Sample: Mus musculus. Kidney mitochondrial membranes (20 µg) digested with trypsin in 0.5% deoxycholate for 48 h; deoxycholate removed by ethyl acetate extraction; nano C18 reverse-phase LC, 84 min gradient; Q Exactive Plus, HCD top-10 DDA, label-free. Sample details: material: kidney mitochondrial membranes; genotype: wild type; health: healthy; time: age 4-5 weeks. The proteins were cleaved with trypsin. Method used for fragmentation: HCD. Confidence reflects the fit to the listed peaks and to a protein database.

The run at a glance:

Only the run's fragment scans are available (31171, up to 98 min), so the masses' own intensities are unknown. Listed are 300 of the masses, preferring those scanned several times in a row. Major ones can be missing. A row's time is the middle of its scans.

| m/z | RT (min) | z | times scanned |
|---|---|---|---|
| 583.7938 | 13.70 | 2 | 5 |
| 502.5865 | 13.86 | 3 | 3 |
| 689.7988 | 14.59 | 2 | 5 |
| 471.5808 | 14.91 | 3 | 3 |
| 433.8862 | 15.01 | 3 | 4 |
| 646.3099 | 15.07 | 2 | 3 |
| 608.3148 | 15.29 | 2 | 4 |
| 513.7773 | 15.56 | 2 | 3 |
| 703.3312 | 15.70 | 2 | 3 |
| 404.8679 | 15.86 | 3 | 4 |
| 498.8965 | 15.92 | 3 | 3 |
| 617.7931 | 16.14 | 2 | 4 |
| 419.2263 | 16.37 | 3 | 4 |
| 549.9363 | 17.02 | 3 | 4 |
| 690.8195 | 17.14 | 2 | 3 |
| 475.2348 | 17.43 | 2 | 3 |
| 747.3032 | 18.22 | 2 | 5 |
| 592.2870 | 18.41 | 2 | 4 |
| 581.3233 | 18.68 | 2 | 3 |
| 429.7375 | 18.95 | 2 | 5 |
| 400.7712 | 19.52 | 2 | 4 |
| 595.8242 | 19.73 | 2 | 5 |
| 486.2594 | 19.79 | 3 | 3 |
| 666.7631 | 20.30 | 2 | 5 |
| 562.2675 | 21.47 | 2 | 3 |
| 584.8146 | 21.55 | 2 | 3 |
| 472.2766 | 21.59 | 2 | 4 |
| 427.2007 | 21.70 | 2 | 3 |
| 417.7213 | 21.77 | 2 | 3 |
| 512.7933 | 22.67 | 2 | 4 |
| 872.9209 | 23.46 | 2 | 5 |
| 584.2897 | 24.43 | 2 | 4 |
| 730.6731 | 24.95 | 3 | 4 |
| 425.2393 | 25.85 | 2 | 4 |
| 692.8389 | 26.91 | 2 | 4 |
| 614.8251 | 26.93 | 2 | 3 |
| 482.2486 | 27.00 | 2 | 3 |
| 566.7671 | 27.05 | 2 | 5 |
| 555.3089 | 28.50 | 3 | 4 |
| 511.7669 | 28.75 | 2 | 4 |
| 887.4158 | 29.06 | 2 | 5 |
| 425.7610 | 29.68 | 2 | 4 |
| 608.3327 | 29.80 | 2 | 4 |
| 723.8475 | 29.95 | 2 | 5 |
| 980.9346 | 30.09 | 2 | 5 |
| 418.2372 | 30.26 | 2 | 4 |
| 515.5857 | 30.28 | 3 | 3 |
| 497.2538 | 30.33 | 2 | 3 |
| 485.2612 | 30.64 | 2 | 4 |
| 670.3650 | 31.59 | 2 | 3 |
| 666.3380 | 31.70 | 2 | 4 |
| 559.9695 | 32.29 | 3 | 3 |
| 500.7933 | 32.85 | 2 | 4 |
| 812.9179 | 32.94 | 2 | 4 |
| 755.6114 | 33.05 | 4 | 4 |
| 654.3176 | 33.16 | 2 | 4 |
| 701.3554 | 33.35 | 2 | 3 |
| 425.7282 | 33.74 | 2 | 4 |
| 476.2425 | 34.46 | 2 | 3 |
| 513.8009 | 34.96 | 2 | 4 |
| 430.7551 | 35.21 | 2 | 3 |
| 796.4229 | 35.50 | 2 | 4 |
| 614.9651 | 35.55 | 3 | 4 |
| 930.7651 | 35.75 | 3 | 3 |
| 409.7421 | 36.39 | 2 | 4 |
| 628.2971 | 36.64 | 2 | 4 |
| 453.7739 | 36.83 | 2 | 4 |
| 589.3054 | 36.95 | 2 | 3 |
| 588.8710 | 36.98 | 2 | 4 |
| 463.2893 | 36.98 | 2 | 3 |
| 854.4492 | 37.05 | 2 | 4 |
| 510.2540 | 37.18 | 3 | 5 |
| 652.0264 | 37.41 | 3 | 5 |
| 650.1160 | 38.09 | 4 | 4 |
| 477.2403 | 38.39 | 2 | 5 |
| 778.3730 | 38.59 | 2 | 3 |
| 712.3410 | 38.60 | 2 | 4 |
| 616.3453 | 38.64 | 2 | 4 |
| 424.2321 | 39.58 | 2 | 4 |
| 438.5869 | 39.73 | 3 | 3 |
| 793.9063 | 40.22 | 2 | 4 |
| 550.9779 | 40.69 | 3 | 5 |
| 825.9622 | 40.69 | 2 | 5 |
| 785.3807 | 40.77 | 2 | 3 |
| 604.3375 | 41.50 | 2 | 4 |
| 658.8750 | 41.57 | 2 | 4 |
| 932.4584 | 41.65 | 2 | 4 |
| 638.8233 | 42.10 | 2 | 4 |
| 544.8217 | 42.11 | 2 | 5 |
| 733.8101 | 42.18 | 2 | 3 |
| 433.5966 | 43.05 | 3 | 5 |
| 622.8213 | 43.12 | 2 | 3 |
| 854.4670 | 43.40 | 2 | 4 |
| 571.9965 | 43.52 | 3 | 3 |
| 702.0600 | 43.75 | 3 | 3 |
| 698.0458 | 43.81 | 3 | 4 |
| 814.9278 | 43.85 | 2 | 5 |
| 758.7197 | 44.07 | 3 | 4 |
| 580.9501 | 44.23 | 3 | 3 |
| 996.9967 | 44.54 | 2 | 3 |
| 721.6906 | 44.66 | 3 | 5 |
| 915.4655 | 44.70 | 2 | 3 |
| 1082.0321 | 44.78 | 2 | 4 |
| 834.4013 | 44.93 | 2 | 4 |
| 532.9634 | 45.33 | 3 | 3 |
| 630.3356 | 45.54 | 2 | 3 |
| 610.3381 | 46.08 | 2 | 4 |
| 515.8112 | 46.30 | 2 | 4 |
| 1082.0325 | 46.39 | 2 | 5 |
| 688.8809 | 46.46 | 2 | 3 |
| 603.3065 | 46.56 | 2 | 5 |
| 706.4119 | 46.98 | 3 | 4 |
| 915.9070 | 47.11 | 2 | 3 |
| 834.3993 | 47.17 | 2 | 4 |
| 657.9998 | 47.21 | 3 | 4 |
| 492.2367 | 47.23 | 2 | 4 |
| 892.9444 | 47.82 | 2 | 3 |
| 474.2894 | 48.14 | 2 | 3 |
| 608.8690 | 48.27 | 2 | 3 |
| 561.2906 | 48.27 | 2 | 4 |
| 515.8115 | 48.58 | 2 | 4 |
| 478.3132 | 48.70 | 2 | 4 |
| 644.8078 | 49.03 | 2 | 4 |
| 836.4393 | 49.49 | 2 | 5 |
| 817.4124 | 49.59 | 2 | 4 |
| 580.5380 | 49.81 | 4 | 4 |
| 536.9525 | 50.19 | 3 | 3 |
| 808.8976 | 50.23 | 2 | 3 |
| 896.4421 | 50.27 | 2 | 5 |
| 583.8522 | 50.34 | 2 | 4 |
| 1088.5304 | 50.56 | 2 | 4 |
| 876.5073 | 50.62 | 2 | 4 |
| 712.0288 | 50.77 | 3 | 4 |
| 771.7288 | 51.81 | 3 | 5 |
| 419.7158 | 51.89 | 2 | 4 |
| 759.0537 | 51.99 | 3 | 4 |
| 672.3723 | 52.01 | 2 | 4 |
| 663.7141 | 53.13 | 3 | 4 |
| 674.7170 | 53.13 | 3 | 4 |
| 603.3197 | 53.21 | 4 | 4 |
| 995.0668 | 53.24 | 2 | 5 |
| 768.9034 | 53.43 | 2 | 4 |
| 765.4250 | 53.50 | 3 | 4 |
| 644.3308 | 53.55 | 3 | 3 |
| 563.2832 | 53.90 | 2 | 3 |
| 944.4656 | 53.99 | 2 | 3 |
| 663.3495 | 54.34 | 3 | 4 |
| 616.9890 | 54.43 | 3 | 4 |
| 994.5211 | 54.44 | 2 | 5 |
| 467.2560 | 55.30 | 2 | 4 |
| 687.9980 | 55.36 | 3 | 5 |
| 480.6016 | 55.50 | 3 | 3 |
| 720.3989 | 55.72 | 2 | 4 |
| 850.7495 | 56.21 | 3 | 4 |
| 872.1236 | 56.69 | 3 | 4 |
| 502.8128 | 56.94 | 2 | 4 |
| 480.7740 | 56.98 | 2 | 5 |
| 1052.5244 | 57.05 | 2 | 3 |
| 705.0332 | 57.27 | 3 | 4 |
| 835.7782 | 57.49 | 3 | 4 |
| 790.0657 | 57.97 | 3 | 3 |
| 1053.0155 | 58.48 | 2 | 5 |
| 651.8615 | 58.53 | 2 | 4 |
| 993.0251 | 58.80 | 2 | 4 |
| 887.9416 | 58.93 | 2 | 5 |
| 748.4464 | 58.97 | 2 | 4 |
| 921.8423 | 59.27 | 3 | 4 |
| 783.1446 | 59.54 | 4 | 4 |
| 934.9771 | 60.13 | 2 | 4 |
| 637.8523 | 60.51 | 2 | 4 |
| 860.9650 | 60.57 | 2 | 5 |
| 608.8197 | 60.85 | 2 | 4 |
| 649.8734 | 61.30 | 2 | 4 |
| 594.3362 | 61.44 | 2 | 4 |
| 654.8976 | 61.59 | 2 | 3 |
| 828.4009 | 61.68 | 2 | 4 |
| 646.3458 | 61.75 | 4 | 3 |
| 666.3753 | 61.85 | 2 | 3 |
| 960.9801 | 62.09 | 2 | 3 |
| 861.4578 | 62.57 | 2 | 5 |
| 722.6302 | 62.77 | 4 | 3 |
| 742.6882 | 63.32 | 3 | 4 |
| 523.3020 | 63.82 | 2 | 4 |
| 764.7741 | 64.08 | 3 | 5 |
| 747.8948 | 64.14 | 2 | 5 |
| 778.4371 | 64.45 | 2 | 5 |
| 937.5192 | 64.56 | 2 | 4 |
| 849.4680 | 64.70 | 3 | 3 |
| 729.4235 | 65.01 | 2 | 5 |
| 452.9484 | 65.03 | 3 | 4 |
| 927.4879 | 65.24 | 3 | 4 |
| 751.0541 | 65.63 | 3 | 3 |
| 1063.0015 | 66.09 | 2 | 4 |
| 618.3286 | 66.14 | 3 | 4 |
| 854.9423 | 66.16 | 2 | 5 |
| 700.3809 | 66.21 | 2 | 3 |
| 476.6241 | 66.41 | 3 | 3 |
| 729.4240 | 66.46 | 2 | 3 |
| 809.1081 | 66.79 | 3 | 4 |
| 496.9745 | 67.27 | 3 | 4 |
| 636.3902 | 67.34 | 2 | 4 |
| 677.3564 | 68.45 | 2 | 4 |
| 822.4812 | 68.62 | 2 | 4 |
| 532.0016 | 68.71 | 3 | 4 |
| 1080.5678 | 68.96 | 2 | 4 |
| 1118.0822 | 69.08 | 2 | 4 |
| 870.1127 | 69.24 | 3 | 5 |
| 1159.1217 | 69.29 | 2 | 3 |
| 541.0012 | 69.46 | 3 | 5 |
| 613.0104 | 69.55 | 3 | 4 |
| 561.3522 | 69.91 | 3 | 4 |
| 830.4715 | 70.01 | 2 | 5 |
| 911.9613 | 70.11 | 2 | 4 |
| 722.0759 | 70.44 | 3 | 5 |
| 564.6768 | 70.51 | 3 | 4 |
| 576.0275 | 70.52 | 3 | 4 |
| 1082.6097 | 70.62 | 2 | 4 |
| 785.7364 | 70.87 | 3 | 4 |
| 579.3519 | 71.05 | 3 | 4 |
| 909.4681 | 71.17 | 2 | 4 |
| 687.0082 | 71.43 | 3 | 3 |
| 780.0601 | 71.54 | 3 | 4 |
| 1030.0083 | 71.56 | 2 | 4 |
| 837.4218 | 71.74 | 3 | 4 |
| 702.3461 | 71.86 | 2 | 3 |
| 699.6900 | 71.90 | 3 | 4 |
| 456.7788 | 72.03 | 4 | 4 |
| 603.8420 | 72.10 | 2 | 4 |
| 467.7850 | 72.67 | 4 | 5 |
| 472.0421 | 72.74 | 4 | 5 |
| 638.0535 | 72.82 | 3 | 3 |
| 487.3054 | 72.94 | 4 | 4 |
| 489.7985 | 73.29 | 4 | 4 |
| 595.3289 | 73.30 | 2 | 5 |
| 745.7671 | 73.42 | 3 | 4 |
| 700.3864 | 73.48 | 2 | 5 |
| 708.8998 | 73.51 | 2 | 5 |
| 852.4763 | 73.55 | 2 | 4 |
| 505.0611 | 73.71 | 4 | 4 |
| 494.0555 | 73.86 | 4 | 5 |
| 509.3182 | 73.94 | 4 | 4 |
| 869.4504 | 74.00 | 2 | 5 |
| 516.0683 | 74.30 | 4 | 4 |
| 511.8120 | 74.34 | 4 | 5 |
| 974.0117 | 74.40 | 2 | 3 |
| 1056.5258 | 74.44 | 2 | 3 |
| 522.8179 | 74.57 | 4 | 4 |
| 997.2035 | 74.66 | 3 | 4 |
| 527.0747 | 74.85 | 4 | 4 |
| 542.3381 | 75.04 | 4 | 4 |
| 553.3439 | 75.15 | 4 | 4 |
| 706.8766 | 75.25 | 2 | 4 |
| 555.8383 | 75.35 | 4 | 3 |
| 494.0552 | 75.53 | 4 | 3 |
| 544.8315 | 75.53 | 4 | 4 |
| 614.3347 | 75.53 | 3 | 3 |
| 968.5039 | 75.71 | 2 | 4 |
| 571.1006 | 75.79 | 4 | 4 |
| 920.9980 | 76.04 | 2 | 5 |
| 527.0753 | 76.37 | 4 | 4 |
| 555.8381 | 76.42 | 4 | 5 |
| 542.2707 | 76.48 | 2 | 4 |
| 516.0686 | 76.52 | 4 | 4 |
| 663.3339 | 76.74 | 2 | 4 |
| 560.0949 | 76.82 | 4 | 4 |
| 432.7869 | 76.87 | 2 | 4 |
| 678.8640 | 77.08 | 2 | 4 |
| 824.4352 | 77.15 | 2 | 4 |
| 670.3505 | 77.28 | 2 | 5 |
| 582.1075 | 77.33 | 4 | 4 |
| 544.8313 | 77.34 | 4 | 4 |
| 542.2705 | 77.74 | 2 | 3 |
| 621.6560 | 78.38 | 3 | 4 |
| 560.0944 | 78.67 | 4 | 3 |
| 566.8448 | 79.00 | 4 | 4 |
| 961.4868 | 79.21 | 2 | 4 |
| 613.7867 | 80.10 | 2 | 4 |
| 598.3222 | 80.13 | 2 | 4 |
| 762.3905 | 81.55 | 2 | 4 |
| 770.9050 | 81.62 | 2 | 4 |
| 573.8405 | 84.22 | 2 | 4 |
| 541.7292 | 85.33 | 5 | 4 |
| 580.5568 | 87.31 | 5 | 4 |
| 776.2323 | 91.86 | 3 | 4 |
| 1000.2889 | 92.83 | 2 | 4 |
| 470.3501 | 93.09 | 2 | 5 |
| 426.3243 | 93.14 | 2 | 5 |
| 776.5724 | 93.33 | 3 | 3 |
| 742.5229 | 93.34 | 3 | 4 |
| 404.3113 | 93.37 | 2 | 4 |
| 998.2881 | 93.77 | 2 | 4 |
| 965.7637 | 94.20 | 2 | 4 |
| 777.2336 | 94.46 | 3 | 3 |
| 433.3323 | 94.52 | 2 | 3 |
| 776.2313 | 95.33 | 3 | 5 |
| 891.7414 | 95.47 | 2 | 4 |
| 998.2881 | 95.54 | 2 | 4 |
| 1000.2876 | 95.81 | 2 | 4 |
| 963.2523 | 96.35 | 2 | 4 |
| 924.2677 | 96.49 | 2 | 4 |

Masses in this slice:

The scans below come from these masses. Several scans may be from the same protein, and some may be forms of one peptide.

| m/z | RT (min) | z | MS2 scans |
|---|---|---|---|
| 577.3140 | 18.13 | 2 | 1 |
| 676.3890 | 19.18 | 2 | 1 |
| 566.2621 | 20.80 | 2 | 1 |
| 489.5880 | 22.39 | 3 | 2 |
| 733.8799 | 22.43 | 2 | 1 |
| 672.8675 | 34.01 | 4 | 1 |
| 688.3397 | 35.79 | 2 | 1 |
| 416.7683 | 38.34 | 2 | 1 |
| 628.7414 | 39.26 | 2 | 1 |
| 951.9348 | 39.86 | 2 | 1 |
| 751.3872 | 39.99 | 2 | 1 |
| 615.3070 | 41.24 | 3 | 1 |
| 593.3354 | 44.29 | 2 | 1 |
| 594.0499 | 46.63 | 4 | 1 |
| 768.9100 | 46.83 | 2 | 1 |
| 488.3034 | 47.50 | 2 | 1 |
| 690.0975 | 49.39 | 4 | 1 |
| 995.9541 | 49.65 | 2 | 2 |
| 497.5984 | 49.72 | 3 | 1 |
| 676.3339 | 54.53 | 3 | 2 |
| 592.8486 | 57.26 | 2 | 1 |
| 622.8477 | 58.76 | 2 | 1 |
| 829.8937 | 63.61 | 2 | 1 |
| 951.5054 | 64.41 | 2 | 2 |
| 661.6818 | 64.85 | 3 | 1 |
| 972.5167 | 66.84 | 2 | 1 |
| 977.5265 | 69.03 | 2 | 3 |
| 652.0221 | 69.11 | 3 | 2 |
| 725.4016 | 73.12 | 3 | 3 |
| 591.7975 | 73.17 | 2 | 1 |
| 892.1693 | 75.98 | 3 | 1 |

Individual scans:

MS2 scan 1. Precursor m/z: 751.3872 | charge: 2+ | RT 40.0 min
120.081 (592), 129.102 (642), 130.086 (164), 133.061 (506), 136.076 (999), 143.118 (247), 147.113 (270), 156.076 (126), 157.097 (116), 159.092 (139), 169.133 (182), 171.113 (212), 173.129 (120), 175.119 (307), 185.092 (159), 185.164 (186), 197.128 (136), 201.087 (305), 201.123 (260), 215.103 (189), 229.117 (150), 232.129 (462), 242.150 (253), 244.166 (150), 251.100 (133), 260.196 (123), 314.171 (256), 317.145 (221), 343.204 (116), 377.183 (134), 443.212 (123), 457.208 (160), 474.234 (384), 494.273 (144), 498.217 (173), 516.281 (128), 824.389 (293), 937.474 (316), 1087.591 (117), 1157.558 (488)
Call: VGSHITGGDIYGIVN - 99%
Protein: V-type proton ATPase catalytic subunit A (Atp6v1a, P50516)
Interpreted peaks: y1 at 133.061, y2 at 232.129, b2 at 157.097, b5 at 494.273, b9 at 824.389, b10 at 937.474, b12 at 1157.558, y2-NH3 at 215.103, a2 at 129.102, GI-CO internal at 143.118, GI internal at 171.113, DI-CO internal at 201.123, DI internal at 229.117, immonium Y at 136.076

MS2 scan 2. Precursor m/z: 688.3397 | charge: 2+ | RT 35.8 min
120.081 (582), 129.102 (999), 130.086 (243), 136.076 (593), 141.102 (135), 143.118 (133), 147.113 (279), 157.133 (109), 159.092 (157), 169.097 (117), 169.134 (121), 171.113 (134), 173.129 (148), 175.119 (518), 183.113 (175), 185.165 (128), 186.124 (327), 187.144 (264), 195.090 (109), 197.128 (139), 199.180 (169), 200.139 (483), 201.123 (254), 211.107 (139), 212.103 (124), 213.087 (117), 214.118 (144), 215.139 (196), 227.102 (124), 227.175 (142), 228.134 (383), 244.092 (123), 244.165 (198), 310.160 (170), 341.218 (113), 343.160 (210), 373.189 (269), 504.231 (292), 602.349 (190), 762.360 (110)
Call: NLDLASPEEYPK - 90%
Protein: Protein PALS1 (Pals1, Q9JLB2)
Interpreted peaks: y1 at 147.113, y2 at 244.165, y6 at 762.360, b2 at 228.134, b3 at 343.160, y1-H2O at 129.102, y1-NH3 at 130.086, b2-NH3 at 211.107, a2 at 200.139, immonium Y at 136.076

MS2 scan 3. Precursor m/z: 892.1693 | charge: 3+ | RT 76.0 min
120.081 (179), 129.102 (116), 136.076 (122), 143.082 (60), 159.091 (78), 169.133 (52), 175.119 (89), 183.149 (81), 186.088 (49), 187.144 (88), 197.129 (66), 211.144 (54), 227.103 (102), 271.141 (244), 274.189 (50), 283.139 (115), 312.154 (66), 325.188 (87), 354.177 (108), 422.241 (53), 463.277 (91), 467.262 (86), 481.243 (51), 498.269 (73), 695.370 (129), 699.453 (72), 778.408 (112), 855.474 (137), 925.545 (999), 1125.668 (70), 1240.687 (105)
Call: AAQINPLFPGQALLDTVPEIQALVR - 90%
Protein: 2-oxoadipate dehydrogenase complex component E1 (Dhtkd1, A2ATU0)
Interpreted peaks: y1 at 175.119, y2 at 274.189, y6 at 699.453, y8 at 925.545, y8 2+ at 463.277, y10 at 1125.668, y11 at 1240.687, b2 at 143.082, b3 at 271.141, b5 at 498.269, b8 at 855.474, b5-NH3 at 481.243, VP-CO internal at 169.133, PL-CO internal at 183.149, GQ internal at 186.088, VP internal at 197.129, PL internal at 211.144, PE internal at 227.103, PGQ internal at 283.139, INP internal at 325.188, PGQA internal at 354.177, PGQAL internal at 467.262, immonium F at 120.081

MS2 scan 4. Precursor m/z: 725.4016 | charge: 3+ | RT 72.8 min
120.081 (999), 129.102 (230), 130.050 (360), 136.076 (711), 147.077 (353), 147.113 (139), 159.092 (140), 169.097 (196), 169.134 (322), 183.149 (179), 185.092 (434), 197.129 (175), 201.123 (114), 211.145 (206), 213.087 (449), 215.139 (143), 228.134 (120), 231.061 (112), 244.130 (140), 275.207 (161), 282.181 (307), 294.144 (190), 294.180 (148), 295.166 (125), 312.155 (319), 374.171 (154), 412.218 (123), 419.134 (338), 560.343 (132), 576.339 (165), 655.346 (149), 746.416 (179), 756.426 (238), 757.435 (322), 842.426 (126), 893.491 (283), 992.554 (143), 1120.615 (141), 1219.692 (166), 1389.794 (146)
Call: DPVTSATLGIVQVFWGLDKK - 99%
Protein: V-type proton ATPase catalytic subunit A (Atp6v1a, P50516)
Interpreted peaks: y1 at 147.113, y2 at 275.207, y5 at 560.343, y6 at 746.416, y7 at 893.491, y8 at 992.554, y9 at 1120.615, y10 at 1219.692, y12 at 1389.794, b2 at 213.087, b3 at 312.155, b9 at 842.426, y1-H2O at 129.102, b3-H2O at 294.144, a2 at 185.092, PV-CO internal at 169.134, PV internal at 197.129, VT internal at 201.123, TL internal at 215.139, VQ internal at 228.134, DK internal at 244.130, immonium F at 120.081, immonium W at 159.092

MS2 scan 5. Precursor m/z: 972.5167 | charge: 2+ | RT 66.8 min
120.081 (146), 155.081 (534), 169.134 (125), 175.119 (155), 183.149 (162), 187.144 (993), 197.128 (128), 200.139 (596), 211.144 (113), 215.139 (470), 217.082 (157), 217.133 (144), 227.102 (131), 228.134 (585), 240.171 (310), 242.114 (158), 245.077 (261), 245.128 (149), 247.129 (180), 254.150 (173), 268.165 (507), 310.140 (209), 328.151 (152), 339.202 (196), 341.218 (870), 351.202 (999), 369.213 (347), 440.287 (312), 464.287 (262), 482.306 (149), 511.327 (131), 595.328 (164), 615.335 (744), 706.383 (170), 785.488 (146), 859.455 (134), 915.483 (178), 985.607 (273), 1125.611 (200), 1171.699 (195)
Call: NILVATGSEVTPFPGITID - 80% or other - 20%
Protein: Dihydrolipoyl dehydrogenase, mitochondrial (Dld, O08749), if the peptide is right
Interpreted peaks: y2 at 247.129, y6 at 615.335, y8 at 859.455, b2 at 228.134, b3 at 341.218, b4 at 440.287, b5 at 511.327, a2 at 200.139, PGI internal at 268.165, PGIT internal at 369.213, immonium F at 120.081

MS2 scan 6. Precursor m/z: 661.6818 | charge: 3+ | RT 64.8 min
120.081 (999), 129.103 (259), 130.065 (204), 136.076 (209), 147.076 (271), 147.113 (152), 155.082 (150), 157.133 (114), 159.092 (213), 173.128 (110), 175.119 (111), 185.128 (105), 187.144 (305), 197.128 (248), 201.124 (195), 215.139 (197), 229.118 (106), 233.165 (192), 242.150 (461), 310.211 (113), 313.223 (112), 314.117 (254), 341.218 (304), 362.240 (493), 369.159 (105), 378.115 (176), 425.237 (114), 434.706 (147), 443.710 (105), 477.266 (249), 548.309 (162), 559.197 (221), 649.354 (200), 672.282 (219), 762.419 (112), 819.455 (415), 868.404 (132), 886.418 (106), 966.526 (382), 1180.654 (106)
Call: QAMMDIITLFGLTAN[Deamidated]SKK - 90%
Protein: Carnitine O-palmitoyltransferase 1, liver isoform (Cpt1a, P97742)
Interpreted peaks: y1 at 147.113, y3 at 362.240, y4 at 477.266, y5 at 548.309, y6 at 649.354, y8 at 819.455, y9 at 966.526, y11 at 1180.654, y1-H2O at 129.103, b3-NH3 at 314.117, b5-H2O at 559.197, b6-H2O at 672.282, b8-H2O at 886.418, IT-CO internal at 187.144, IT-H2O internal at 197.128, DI-CO internal at 201.124, IT internal at 215.139, DI internal at 229.118, MMD internal at 378.115, immonium F at 120.081

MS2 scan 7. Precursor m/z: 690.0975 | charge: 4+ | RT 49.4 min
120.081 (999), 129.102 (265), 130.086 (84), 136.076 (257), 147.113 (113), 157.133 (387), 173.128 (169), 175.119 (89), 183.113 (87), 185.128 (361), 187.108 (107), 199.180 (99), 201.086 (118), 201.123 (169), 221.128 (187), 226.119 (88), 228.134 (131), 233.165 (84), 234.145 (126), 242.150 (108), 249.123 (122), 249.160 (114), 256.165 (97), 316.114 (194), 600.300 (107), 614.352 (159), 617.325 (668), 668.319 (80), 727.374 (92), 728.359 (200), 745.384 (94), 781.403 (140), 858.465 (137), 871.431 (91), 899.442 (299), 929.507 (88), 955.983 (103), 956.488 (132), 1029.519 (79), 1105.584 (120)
Call: LAAEDVTFIGPDTHAIQAMGDKIESK - 90%
Protein: Propionyl-CoA carboxylase alpha chain, mitochondrial (Pcca, Q91ZA3)
Interpreted peaks: y1 at 147.113, y2 at 234.145, y17 2+ at 899.442, y18 2+ at 955.983, y19 2+ at 1029.519, b2 at 185.128, b3 at 256.165, y1-H2O at 129.102, y1-NH3 at 130.086, a2 at 157.133, AED internal at 316.114, immonium F at 120.081, y18 2+ isotope at 956.488
Probably co-isolated: VTTMDAELEFAIQPNTTGK (3+), giving b2 at 201.123, y6 at 617.325, y7 at 745.384, y8 at 858.465, y9 at 929.507

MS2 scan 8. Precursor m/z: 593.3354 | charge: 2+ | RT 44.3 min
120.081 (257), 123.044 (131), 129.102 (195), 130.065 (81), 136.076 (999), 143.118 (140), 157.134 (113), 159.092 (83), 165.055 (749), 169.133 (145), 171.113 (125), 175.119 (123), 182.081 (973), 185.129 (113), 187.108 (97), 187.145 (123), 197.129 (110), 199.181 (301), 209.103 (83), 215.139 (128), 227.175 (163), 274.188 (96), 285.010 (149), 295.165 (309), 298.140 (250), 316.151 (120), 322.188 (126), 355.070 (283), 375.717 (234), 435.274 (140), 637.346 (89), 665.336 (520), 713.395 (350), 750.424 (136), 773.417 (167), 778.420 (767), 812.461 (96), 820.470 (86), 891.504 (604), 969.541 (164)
Call: AGNTIHAILLY - 80% or other - 20%
Protein: Carnitine O-palmitoyltransferase 1, liver isoform (Cpt1a, P97742), if the peptide is right
Interpreted peaks: y1 at 182.081, y2 at 295.165, b7 at 665.336, b8 at 778.420, b9 at 891.504, a7 at 637.346, a8 at 750.424, AI-CO internal at 157.134, AI internal at 185.129, TI-CO internal at 187.145, TI-H2O internal at 197.129, IL-CO internal at 199.181, HA internal at 209.103, TI internal at 215.139, IL internal at 227.175, IHA internal at 322.188, IHAI internal at 435.274, immonium Y at 136.076

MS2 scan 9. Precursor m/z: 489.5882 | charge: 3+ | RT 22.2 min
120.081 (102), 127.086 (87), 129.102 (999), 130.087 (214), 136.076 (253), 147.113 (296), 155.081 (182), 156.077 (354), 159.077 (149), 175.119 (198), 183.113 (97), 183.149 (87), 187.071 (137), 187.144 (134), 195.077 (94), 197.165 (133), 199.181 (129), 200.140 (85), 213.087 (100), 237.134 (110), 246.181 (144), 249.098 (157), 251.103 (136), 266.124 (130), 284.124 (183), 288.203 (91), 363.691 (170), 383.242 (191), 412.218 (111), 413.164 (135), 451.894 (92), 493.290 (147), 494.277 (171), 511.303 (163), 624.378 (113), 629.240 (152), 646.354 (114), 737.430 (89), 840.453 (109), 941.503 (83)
Call: IPGEETDTIQHVK - 99%
Protein: Carnitine O-palmitoyltransferase 1, liver isoform (Cpt1a, P97742)
Interpreted peaks: y1 at 147.113, y2 at 246.181, y3 at 383.242, y4 at 511.303, y5 at 624.378, y7 at 840.453, y8 at 941.503, y12 3+ at 451.894, y1-H2O at 129.102, y1-NH3 at 130.087, y4-H2O at 493.290, y4-NH3 at 494.277, y7-NH3 2+ at 412.218, a2 at 183.149, PGE internal at 284.124, PGEE internal at 413.164, PGEETD internal at 629.240

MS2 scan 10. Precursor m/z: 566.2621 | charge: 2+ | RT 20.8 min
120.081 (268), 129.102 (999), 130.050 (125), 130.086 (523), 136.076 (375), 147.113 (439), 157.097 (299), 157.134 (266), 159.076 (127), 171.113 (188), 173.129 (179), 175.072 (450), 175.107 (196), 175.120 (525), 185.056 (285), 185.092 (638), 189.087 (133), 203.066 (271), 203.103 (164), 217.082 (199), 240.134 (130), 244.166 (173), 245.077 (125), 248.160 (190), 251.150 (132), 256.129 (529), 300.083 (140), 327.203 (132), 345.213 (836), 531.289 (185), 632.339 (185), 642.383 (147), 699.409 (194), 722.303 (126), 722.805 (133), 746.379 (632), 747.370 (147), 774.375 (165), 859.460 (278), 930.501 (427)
Call: DSDDGPSLPTK - 99%
Protein: Protein RER1 (Rer1, Q9CQU3)
Interpreted peaks: y1 at 147.113, y2 at 248.160, y3 at 345.213, y6 at 642.383, y7 at 699.409, b2 at 203.066, y1-H2O at 129.102, y1-NH3 at 130.086, y3-H2O at 327.203, b2-H2O at 185.056, b3-H2O at 300.083, a2 at 175.072

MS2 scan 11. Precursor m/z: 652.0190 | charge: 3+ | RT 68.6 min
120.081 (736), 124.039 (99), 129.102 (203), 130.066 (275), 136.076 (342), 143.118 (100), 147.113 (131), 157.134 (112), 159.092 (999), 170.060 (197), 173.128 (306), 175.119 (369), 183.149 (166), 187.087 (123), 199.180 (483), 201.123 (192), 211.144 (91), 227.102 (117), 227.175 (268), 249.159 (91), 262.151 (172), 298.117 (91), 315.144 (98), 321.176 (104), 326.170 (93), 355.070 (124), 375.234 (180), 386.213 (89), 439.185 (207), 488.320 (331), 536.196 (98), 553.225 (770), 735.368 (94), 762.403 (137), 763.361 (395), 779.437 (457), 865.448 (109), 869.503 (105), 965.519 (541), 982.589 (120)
Call: LLPPEDNPLWQYLLSR - 90%
Protein: Catechol O-methyltransferase domain-containing protein 1 (Comtd1, Q8BIG7)
Interpreted peaks: y1 at 175.119, y2 at 262.151, y3 at 375.234, y4 at 488.320, y6 at 779.437, y7 at 965.519, b2 at 227.175, y6-NH3 at 762.403, a2 at 199.180, LS-CO internal at 173.128, LP-CO internal at 183.149, LS internal at 201.123, LP internal at 211.144, PE internal at 227.102, WQ internal at 315.144, PPED internal at 439.185, PPEDN internal at 553.225, immonium Y at 136.076, immonium W at 159.092

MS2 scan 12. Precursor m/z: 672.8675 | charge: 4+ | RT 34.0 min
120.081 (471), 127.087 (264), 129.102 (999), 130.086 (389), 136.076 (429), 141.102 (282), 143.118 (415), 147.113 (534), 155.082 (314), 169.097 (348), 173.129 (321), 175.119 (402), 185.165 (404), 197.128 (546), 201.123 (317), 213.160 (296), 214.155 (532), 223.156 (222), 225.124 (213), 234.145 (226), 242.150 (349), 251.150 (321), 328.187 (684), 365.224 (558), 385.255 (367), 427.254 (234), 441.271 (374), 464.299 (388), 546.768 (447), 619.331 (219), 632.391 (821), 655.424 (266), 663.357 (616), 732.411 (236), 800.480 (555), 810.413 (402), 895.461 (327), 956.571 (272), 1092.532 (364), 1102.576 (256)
Call: RPPLPAPAVGIGTVHQQQHEDILSK - 90%
Protein: 2-oxoadipate dehydrogenase complex component E1 (Dhtkd1, A2ATU0)
Interpreted peaks: y1 at 147.113, y2 at 234.145, y14 2+ at 810.413, y16 2+ at 895.461, b4 at 464.299, b6 at 632.391, b7 2+ at 365.224, b8 at 800.480, b10 at 956.571, y1-H2O at 129.102, y1-NH3 at 130.086, b9-H2O 2+ at 441.271

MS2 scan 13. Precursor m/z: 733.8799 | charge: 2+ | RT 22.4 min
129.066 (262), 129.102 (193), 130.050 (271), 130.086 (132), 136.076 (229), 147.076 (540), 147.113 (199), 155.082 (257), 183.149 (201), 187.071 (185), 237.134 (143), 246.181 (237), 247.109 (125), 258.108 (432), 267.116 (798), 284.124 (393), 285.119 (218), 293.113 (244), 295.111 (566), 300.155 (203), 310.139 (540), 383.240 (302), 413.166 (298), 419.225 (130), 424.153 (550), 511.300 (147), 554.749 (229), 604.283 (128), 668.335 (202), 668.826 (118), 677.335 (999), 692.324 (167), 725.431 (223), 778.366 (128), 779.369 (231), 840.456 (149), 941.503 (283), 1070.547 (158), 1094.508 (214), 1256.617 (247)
Same neutral mass as scan 9, in a different charge state and at about the same time. Recurring here: scan 9's y1, y2, y3, y4, y7 and y8.
Call: IPGEETDTIQHVK - 99%
Protein: Carnitine O-palmitoyltransferase 1, liver isoform (Cpt1a, P97742)
Interpreted peaks: y1 at 147.113, y2 at 246.181, y3 at 383.240, y4 at 511.300, y6 at 725.431, y7 at 840.456, y8 at 941.503, y9 at 1070.547, y11 at 1256.617, y12 2+ at 677.335, y1-H2O at 129.102, y1-NH3 at 130.086, y12-H2O 2+ at 668.335, y12-NH3 2+ at 668.826, a2 at 183.149, PGE internal at 284.124, PGEE internal at 413.166

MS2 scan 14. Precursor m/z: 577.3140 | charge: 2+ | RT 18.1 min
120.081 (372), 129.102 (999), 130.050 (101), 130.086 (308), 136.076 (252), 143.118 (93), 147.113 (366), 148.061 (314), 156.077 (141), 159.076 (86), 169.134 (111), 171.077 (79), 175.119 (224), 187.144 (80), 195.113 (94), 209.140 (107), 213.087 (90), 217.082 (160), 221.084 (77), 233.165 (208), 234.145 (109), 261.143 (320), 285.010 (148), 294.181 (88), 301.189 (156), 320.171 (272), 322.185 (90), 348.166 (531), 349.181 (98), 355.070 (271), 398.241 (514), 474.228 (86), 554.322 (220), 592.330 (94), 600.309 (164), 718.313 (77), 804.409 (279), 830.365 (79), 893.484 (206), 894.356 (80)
Call: KTQNQPPVLE - 80% or other - 20%
Protein: Solute carrier family 23 member 1 (Slc23a1, Q9Z2J0), if the peptide is right
Interpreted peaks: y1 at 148.061, y2 at 261.143, y5 at 554.322, b5 at 600.309, b6 2+ at 349.181, b8 at 893.484, y1-H2O at 130.050

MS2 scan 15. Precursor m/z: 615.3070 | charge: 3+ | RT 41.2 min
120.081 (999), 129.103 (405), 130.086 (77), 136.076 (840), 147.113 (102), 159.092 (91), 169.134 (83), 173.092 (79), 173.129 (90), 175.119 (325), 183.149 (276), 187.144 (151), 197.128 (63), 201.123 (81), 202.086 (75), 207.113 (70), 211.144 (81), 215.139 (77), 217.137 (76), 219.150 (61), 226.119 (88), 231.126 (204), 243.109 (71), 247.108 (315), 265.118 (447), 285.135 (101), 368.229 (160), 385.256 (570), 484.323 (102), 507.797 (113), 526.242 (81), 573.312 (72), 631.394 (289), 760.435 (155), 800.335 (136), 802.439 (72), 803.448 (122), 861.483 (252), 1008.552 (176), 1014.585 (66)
Call: EYYDKHFTEFVPLR - 99%
Protein: V-type proton ATPase catalytic subunit A (Atp6v1a, P50516)
Interpreted peaks: y1 at 175.119, y3 at 385.256, y4 at 484.323, y5 at 631.394, y6 at 760.435, y7 at 861.483, y8 at 1008.552, y9 2+ at 573.312, y3-NH3 at 368.229, a2 at 265.118, VP-CO internal at 169.134, PL-CO internal at 183.149, VP internal at 197.128, PL internal at 211.144, HF internal at 285.135, immonium F at 120.081, immonium Y at 136.076

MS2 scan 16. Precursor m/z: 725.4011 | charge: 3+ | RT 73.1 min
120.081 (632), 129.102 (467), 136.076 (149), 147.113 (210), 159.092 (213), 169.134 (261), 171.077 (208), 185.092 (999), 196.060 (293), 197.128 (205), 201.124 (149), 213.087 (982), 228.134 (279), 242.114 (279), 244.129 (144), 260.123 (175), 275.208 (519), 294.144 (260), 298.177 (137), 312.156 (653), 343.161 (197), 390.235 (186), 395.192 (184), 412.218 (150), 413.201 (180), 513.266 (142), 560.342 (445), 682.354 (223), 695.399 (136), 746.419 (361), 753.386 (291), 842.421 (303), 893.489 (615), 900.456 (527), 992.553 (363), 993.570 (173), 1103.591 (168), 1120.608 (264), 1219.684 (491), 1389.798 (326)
The same precursor as scan 4 and at about the same time. Recurring here: scan 4's y2, y5, y6, y7, y8, y9, y10 and y12.
Call: DPVTSATLGIVQVFWGLDKK - 99%
Protein: V-type proton ATPase catalytic subunit A (Atp6v1a, P50516)
Interpreted peaks: y1 at 147.113, y2 at 275.208, y3 at 390.235, y5 at 560.342, y6 at 746.419, y7 at 893.489, y8 at 992.553, y9 at 1120.608, y10 at 1219.684, y12 at 1389.798, y12 2+ at 695.399, b2 at 213.087, b3 at 312.156, b4 at 413.201, b9 at 842.421, y1-H2O at 129.102, y9-NH3 at 1103.591, b3-H2O at 294.144, b4-H2O at 395.192, a2 at 185.092, PV-CO internal at 169.134, PV internal at 197.128, VT internal at 201.124, VQ internal at 228.134, TSA-H2O internal at 242.114, DK internal at 244.129, TSA internal at 260.123, PVT internal at 298.177, immonium F at 120.081, immonium W at 159.092

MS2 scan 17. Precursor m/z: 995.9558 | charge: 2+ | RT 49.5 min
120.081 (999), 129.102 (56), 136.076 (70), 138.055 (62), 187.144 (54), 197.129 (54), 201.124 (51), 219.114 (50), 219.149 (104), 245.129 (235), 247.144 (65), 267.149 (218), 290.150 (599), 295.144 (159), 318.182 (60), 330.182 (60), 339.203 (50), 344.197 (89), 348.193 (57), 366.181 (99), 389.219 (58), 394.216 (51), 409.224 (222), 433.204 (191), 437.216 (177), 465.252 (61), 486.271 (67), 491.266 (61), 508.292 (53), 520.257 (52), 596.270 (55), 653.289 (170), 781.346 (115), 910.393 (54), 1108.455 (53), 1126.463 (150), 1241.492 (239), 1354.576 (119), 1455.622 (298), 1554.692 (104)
Call: AAFFVTLDESEQGYREE - 99%
Protein: Carnitine O-palmitoyltransferase 1, liver isoform (Cpt1a, P97742)
Interpreted peaks: y3 at 433.204, y4 at 596.270, y5 at 653.289, y6 at 781.346, y7 at 910.393, y9 at 1126.463, y10 at 1241.492, y11 at 1354.576, y12 at 1455.622, y13 at 1554.692, b3 at 290.150, b4 at 437.216, y9-H2O at 1108.455, a4 at 409.224, VT internal at 201.124, AF internal at 219.114, FV-CO internal at 219.149, FV internal at 247.144, FF-CO internal at 267.149, FF internal at 295.144, FVT-H2O internal at 330.182, FVT internal at 348.193, AFF internal at 366.181, AFFV internal at 465.252, immonium F at 120.081, immonium Y at 136.076

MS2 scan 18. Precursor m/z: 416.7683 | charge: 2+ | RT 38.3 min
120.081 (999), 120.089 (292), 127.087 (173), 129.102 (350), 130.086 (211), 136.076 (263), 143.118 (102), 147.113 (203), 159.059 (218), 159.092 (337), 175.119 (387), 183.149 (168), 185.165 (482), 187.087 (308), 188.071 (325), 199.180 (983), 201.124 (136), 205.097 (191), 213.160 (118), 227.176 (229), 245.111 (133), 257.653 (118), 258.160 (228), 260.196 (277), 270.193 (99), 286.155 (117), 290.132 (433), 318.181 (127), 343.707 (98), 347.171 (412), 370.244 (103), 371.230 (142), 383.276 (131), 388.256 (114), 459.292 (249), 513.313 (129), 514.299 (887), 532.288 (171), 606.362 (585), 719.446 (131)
Call: LLFAQLK - 99%
Protein: Pantetheinase (Vnn1, Q9Z0K8)
Interpreted peaks: y1 at 147.113, y2 at 260.196, y3 at 388.256, y4 at 459.292, y5 at 606.362, y6 at 719.446, b2 at 227.176, y1-H2O at 129.102, y1-NH3 at 130.086, y3-H2O at 370.244, y3-NH3 at 371.230, a2 at 199.180, FAQ internal at 347.171, immonium F at 120.081

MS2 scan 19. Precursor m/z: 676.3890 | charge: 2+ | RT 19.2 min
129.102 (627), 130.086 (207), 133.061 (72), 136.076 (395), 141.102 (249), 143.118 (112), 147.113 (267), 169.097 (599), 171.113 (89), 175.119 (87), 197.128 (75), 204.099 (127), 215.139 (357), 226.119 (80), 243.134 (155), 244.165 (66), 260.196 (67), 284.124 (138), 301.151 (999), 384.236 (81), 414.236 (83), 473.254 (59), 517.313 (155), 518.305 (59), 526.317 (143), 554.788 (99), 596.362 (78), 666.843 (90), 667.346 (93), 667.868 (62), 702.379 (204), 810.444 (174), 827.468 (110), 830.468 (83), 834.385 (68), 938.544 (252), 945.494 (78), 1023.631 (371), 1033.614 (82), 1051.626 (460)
Call: QVRPVTEKLPAN - 99%
Protein: V-type proton ATPase catalytic subunit A (Atp6v1a, P50516)
Interpreted peaks: y1 at 133.061, y2 at 204.099, y3 at 301.151, y4 at 414.236, b3 at 384.236, b7 at 810.444, b8 at 938.544, b9 at 1051.626, b9 2+ at 526.317, y3-NH3 at 284.124, b9-H2O at 1033.614, b9-H2O 2+ at 517.313, a9 at 1023.631, parent-NH3 2+ at 667.868

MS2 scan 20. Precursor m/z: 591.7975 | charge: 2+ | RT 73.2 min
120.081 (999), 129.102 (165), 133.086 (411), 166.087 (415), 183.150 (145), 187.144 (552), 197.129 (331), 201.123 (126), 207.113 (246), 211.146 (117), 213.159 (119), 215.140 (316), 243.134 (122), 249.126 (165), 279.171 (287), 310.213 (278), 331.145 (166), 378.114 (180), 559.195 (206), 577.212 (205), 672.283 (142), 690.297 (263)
Call: QAMMDIITLF - 99%
Protein: Carnitine O-palmitoyltransferase 1, liver isoform (Cpt1a, P97742)
Interpreted peaks: y1 at 166.087, y2 at 279.171, b3 at 331.145, b5 at 577.212, b6 at 690.297, b6-H2O at 672.283, IT-CO internal at 187.144, IT-H2O internal at 197.129, IT internal at 215.140, MMD internal at 378.114, immonium F at 120.081

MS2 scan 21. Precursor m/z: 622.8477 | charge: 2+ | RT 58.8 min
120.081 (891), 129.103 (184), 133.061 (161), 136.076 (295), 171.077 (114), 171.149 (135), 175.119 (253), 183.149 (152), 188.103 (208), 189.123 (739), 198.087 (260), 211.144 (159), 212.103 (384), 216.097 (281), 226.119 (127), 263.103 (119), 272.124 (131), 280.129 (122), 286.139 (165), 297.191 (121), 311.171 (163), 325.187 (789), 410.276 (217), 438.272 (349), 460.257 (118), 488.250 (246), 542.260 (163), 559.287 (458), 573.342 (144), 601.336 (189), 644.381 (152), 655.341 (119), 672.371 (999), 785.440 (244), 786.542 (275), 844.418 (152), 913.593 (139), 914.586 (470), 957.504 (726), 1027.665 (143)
Call: IPNIYAIGDVVA - 99%
Protein: Dihydrolipoyl dehydrogenase, mitochondrial (Dld, O08749)
Interpreted peaks: y2 at 189.123, b2 at 211.144, b3 at 325.187, b4 at 438.272, b5 at 601.336, b6 at 672.371, b9 at 957.504, b6-NH3 at 655.341, a2 at 183.149, a3 at 297.191, a4 at 410.276, a5 at 573.342, a6 at 644.381, PN internal at 212.103, GDV internal at 272.124, IGD internal at 286.139, PNIY internal at 488.250, PNIYA internal at 559.287, immonium Y at 136.076

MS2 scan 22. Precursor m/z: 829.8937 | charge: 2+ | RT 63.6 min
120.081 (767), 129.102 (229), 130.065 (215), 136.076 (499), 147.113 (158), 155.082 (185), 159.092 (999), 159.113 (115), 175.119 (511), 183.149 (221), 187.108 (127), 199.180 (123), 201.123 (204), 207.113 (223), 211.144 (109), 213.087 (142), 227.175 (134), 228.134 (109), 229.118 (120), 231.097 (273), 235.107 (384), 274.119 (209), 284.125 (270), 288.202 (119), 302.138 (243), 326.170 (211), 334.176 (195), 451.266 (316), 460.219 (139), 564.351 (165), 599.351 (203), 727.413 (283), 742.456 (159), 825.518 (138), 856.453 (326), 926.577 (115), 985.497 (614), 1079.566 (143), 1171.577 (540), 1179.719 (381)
Call: VSDWWEEYIYLR - 99%
Protein: Carnitine O-palmitoyltransferase 1, liver isoform (Cpt1a, P97742)
Interpreted peaks: y1 at 175.119, y2 at 288.202, y3 at 451.266, y4 at 564.351, y5 at 727.413, y6 at 856.453, y7 at 985.497, y8 at 1171.577, b2 at 187.108, b3 at 302.138, b3-H2O at 284.125, a2 at 159.113, immonium Y at 136.076, immonium W at 159.092

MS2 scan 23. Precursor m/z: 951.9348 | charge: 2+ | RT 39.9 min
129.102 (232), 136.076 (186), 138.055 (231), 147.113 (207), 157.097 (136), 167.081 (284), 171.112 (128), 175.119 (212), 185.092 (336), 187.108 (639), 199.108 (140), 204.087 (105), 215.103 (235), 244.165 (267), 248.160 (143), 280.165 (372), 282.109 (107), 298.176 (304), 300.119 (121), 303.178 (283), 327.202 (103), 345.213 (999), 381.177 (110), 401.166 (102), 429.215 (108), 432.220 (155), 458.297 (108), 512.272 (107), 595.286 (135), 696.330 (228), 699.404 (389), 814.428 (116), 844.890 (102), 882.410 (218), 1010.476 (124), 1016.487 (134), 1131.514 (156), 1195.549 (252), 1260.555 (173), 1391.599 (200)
Against scan 10, this peptide measures about 771.35 Da heavier. Recurring here: that scan's y1, y2, y3 and y7.
Call: VDPSLMEDSDDGPSLPTK - 99%
Protein: Protein RER1 (Rer1, Q9CQU3)
Interpreted peaks: y1 at 147.113, y2 at 248.160, y3 at 345.213, y4 at 458.297, y7 at 699.404, y8 at 814.428, y10 at 1016.487, y11 at 1131.514, y12 at 1260.555, y13 at 1391.599, y16 2+ at 844.890, b2 at 215.103, b5 at 512.272, y1-H2O at 129.102, y3-H2O at 327.202, b4-H2O at 381.177, a2 at 187.108, PS-CO internal at 157.097, PS-H2O internal at 167.081, PT-CO internal at 171.112, PS internal at 185.092, PT internal at 199.108, PSL-H2O internal at 280.165, DPS-H2O internal at 282.109, PSL internal at 298.176, DPS internal at 300.119, PSLM internal at 429.215

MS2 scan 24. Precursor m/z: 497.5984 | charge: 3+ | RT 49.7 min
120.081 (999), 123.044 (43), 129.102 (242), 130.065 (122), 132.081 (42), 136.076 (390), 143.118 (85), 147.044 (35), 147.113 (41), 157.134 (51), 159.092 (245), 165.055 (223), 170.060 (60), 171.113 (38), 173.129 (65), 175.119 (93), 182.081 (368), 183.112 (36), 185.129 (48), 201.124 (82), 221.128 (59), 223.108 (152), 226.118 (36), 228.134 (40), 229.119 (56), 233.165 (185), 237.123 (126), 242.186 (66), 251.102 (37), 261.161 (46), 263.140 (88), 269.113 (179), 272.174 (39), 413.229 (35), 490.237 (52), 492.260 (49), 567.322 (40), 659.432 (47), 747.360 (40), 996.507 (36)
Call: KHFPSVNWLISY - 80% or other - 20%
Protein: V-type proton ATPase catalytic subunit A (Atp6v1a, P50516), if the peptide is right
Interpreted peaks: y1 at 182.081, y2 at 269.113, b3 at 413.229, b8 at 996.507, y2-H2O at 251.102, b8-NH3 2+ at 490.237, IS-CO internal at 173.129, IS-H2O internal at 183.112, IS internal at 201.124, immonium F at 120.081, immonium Y at 136.076, immonium W at 159.092

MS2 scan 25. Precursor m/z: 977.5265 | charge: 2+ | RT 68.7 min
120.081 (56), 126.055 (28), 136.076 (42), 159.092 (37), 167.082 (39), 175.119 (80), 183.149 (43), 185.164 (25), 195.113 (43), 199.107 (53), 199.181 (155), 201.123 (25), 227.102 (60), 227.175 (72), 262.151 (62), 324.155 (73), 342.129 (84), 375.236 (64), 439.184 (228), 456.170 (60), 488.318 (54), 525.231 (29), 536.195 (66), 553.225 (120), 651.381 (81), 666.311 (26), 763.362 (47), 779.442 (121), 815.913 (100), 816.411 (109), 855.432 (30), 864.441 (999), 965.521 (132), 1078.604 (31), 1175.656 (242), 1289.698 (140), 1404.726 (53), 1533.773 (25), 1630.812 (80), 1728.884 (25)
The same neutral mass as scan 11, at another charge and at about the same time. Recurring here: scan 11's b2, y1, y2, y3, y4, y6 and y7.
Call: LLPPEDNPLWQYLLSR - 99%
Protein: Catechol O-methyltransferase domain-containing protein 1 (Comtd1, Q8BIG7)
Interpreted peaks: y1 at 175.119, y2 at 262.151, y3 at 375.236, y4 at 488.318, y5 at 651.381, y6 at 779.442, y7 at 965.521, y8 at 1078.604, y9 at 1175.656, y10 at 1289.698, y11 at 1404.726, y12 at 1533.773, y13 at 1630.812, y13 2+ at 815.913, y14 2+ at 864.441, b2 at 227.175, y14-H2O 2+ at 855.432, a2 at 199.181, PP internal at 195.113, PE-CO internal at 199.107, LS internal at 201.123, PE internal at 227.102, PPE internal at 324.155, PED internal at 342.129, PPED internal at 439.184, PEDN internal at 456.170, PPEDN internal at 553.225, PEDNPL internal at 666.311, immonium Y at 136.076, immonium W at 159.092, y13 2+ isotope at 816.411

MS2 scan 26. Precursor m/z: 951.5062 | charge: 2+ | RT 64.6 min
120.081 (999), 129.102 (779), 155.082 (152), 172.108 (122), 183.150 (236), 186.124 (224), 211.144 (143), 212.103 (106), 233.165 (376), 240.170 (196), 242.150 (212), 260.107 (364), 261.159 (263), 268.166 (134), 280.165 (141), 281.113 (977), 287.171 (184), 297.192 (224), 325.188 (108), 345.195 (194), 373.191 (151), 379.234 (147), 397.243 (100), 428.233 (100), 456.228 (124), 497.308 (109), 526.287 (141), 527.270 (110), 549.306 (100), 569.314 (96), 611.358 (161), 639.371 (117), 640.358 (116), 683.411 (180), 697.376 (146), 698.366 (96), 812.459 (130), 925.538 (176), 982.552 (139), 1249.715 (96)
Call: TGKPLSVELGPGIMGAIFD - 90%
Protein: V-type proton ATPase catalytic subunit A (Atp6v1a, P50516)
Interpreted peaks: y2 at 281.113, b3 at 287.171, b5 at 497.308, b7 at 683.411, b8 at 812.459, b9 at 925.538, b10 at 982.552, b13 at 1249.715, GPG internal at 212.103, GAI internal at 242.150, MGA internal at 260.107, LGP internal at 268.166, LGPG internal at 325.188, IMGA internal at 373.191, PLSV internal at 397.243, PGIMG internal at 456.228, PLSVE internal at 526.287, PLSVEL internal at 639.371, immonium F at 120.081

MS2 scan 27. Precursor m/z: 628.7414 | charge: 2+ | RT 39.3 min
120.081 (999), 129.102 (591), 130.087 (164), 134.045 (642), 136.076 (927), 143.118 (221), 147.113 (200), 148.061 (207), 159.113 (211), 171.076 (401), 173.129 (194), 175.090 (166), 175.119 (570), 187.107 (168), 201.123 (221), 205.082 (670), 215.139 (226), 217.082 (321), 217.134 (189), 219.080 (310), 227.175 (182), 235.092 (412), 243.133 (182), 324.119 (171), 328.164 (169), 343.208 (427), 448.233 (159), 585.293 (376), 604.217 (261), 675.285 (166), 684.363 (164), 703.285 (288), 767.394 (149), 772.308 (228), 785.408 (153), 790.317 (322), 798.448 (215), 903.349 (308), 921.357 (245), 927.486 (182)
Call: DMGYHVSMMAD - 98%
Protein: V-type proton ATPase catalytic subunit A (Atp6v1a, P50516)
Interpreted peaks: y1 at 134.045, y2 at 205.082, b5 at 604.217, b6 at 703.285, b7 at 790.317, b8 at 921.357, b7-H2O at 772.308, b8-H2O at 903.349, a2 at 219.080, immonium Y at 136.076

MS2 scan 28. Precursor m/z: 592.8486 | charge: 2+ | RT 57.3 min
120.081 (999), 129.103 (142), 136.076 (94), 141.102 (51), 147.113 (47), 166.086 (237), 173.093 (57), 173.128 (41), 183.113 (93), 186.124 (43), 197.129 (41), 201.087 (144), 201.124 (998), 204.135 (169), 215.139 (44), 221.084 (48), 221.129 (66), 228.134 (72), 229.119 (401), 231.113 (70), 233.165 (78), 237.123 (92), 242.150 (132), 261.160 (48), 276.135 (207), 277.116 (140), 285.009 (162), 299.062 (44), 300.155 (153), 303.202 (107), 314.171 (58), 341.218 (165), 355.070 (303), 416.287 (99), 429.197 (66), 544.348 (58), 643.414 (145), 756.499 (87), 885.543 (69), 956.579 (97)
Call: DLAEIVQLVGK - 99%
Protein: V-type proton ATPase catalytic subunit A (Atp6v1a, P50516)
Interpreted peaks: y1 at 147.113, y2 at 204.135, y3 at 303.202, y4 at 416.287, y5 at 544.348, y6 at 643.414, y7 at 756.499, y8 at 885.543, y9 at 956.579, b2 at 229.119, b3 at 300.155, b4 at 429.197, y1-H2O at 129.103, y2-H2O at 186.124, a2 at 201.124, AE-CO internal at 173.093, AE internal at 201.087, VQ internal at 228.134, QL internal at 242.150, LAE internal at 314.171, IVQ internal at 341.218

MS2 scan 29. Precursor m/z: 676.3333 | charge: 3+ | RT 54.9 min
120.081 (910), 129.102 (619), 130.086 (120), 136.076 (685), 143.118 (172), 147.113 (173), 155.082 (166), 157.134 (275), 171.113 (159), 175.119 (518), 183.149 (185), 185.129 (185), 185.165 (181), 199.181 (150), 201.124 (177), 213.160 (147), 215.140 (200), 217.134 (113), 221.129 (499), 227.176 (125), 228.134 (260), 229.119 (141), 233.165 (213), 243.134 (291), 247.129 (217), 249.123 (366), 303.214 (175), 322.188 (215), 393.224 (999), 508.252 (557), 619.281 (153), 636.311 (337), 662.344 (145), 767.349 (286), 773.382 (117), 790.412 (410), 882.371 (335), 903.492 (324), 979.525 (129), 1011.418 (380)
Call: IKADYAQLLEDMQN[Deamidated]AFR - 98%
Protein: V-type proton ATPase catalytic subunit A (Atp6v1a, P50516)
Interpreted peaks: y1 at 175.119, y2 at 322.188, y3 at 393.224, y4 at 508.252, y5 at 636.311, y6 at 767.349, y7 at 882.371, y8 at 1011.418, b6 at 662.344, b7 at 790.412, b8 at 903.492, y5-NH3 at 619.281, b7-NH3 at 773.382, LL-CO internal at 199.181, LE-CO internal at 215.140, LL internal at 227.176, LE internal at 243.134, immonium F at 120.081, immonium Y at 136.076

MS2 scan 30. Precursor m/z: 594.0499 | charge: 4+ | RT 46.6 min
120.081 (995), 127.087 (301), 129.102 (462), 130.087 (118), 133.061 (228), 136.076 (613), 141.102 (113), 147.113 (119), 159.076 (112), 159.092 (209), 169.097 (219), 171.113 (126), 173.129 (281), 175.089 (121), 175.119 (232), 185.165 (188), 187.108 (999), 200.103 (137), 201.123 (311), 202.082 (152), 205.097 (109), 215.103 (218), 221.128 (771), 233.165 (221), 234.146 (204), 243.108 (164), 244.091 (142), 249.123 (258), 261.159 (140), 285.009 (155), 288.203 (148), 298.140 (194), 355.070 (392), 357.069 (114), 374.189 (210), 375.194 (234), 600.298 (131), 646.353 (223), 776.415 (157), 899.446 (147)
Relative to scan 7, the neutral mass is about 384.19 Da lighter. Recurring here: that scan's y1, y2 and y17 2+.
Call: DVTFIGPDTHAIQAMGDKIESK - 60% or other - 40%
Protein: Propionyl-CoA carboxylase alpha chain, mitochondrial (Pcca, Q91ZA3), if the peptide is right
Interpreted peaks: y1 at 147.113, y2 at 234.146, y7 at 776.415, y17 2+ at 899.446, b2 at 215.103, y1-H2O at 129.102, y1-NH3 at 130.087, b3-H2O at 298.140, a2 at 187.108, immonium F at 120.081

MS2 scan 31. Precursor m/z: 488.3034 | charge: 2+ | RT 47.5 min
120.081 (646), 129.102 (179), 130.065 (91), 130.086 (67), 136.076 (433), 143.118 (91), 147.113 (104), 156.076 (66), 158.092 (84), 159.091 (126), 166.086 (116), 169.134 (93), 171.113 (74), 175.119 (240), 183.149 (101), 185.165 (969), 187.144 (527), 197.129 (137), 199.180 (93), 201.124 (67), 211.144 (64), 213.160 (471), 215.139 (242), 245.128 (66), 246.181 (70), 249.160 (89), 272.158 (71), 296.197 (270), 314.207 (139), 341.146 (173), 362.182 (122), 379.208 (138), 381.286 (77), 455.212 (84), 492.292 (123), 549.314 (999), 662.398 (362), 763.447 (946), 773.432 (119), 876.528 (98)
Call: VLTIGLFGR - 99%
Protein: Pantetheinase (Vnn1, Q9Z0K8)
Interpreted peaks: y1 at 175.119, y3 at 379.208, y4 at 492.292, y5 at 549.314, y6 at 662.398, y7 at 763.447, y8 at 876.528, b2 at 213.160, b3 at 314.207, y1-NH3 at 158.092, y3-NH3 at 362.182, b3-H2O at 296.197, a2 at 185.165, IG-CO internal at 143.118, IG internal at 171.113, LT-CO internal at 187.144, LT-H2O internal at 197.129, LT internal at 215.139, TIG internal at 272.158, immonium F at 120.081

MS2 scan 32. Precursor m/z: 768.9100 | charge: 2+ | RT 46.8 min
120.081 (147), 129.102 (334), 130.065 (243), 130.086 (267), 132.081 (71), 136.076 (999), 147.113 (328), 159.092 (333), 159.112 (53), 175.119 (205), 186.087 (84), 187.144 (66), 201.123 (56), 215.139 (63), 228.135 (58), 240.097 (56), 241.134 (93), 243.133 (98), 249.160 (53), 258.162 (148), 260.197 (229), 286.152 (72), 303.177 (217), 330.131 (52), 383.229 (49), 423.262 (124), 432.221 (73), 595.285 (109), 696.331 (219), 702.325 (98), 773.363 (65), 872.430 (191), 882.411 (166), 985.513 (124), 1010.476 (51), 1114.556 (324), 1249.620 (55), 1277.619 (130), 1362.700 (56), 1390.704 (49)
Call: GMLREDAVLEYLK - 99%
Protein: Moesin (Msn, P26041)
Interpreted peaks: y1 at 147.113, y2 at 260.197, y3 at 423.262, b6 at 702.325, b7 at 773.363, b8 at 872.430, b9 at 985.513, b10 at 1114.556, b11 at 1277.619, b12 at 1390.704, y1-H2O at 129.102, y1-NH3 at 130.086, a11 at 1249.620, a12 at 1362.700, LE-CO internal at 215.139, LE internal at 243.133, RE internal at 286.152, immonium Y at 136.076

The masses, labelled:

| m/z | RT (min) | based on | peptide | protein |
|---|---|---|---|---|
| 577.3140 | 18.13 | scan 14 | KTQNQPPVLE (uncertain) | Slc23a1, if the peptide is right |
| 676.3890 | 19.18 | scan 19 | QVRPVTEKLPAN | Atp6v1a |
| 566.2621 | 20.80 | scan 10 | DSDDGPSLPTK | Rer1 |
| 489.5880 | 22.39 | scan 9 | IPGEETDTIQHVK | Cpt1a |
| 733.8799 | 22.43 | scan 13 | IPGEETDTIQHVK | Cpt1a |
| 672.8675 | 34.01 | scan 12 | RPPLPAPAVGIGTVHQQQHEDILSK | Dhtkd1 |
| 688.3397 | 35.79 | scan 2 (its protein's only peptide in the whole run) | NLDLASPEEYPK | Pals1 (rests on one peptide) |
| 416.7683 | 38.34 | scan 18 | LLFAQLK | Vnn1 |
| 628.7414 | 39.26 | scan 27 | DMGYHVSMMAD | Atp6v1a |
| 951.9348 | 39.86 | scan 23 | VDPSLMEDSDDGPSLPTK | Rer1 |
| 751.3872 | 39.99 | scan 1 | VGSHITGGDIYGIVN | Atp6v1a |
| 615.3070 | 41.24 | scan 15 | EYYDKHFTEFVPLR | Atp6v1a |
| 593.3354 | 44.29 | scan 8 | AGNTIHAILLY (uncertain) | Cpt1a, if the peptide is right |
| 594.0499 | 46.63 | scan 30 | DVTFIGPDTHAIQAMGDKIESK (uncertain) | Pcca, if the peptide is right |
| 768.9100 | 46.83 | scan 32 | GMLREDAVLEYLK | Msn |
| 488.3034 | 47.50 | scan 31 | VLTIGLFGR | Vnn1 |
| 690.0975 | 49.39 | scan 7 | LAAEDVTFIGPDTHAIQAMGDKIESK | Pcca |
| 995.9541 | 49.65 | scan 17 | AAFFVTLDESEQGYREE | Cpt1a |
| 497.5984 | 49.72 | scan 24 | KHFPSVNWLISY (uncertain) | Atp6v1a, if the peptide is right |
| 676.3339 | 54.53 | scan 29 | IKADYAQLLEDMQN[Deamidated]AFR | Atp6v1a |
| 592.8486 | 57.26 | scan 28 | DLAEIVQLVGK | Atp6v1a |
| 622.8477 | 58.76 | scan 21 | IPNIYAIGDVVA | Dld |
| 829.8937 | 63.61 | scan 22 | VSDWWEEYIYLR | Cpt1a |
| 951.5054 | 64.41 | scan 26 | TGKPLSVELGPGIMGAIFD | Atp6v1a |
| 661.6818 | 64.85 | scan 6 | QAMMDIITLFGLTAN[Deamidated]SKK | Cpt1a |
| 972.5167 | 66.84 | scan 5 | NILVATGSEVTPFPGITID (uncertain) | Dld, if the peptide is right |
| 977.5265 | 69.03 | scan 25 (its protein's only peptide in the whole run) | LLPPEDNPLWQYLLSR | Comtd1 (rests on one peptide) |
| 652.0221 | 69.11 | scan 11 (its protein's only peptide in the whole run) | LLPPEDNPLWQYLLSR | Comtd1 (rests on one peptide) |
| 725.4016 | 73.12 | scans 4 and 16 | DPVTSATLGIVQVFWGLDKK | Atp6v1a |
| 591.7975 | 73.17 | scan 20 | QAMMDIITLF | Cpt1a |
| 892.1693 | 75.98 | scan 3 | AAQINPLFPGQALLDTVPEIQALVR | Dhtkd1 |

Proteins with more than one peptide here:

- Scans 1, 4, 15, 16, 19, 26, 27, 28 and 29: 8 peptides of V-type proton ATPase catalytic subunit A (Atp6v1a, P50516). These scans cover residues 82-100, 143-157, 213-224, 339-349, 419-438, 463-476, 488-498 and 597-613 of its 617 residues. Scan 24 may belong here too.
- Scans 3 and 12: 2 peptides of 2-oxoadipate dehydrogenase complex component E1 (Dhtkd1, A2ATU0). These scans cover residues 71-95 and 893-917 of its 921 residues.
- Scans 6, 9, 13, 17, 20 and 22: 5 peptides of Carnitine O-palmitoyltransferase 1, liver isoform (Cpt1a, P97742). These scans cover residues 232-243, 317-329, 414-430 and 756-773 of its 773 residues. Scan 8 may belong here too.
- Scans 10 and 23: 2 peptides of Protein RER1 (Rer1, Q9CQU3). These scans cover residues 87-104 of its 196 residues.
- Scans 18 and 31: 2 peptides of Pantetheinase (Vnn1, Q9Z0K8). These scans cover residues 301-307 and 471-479 of its 512 residues.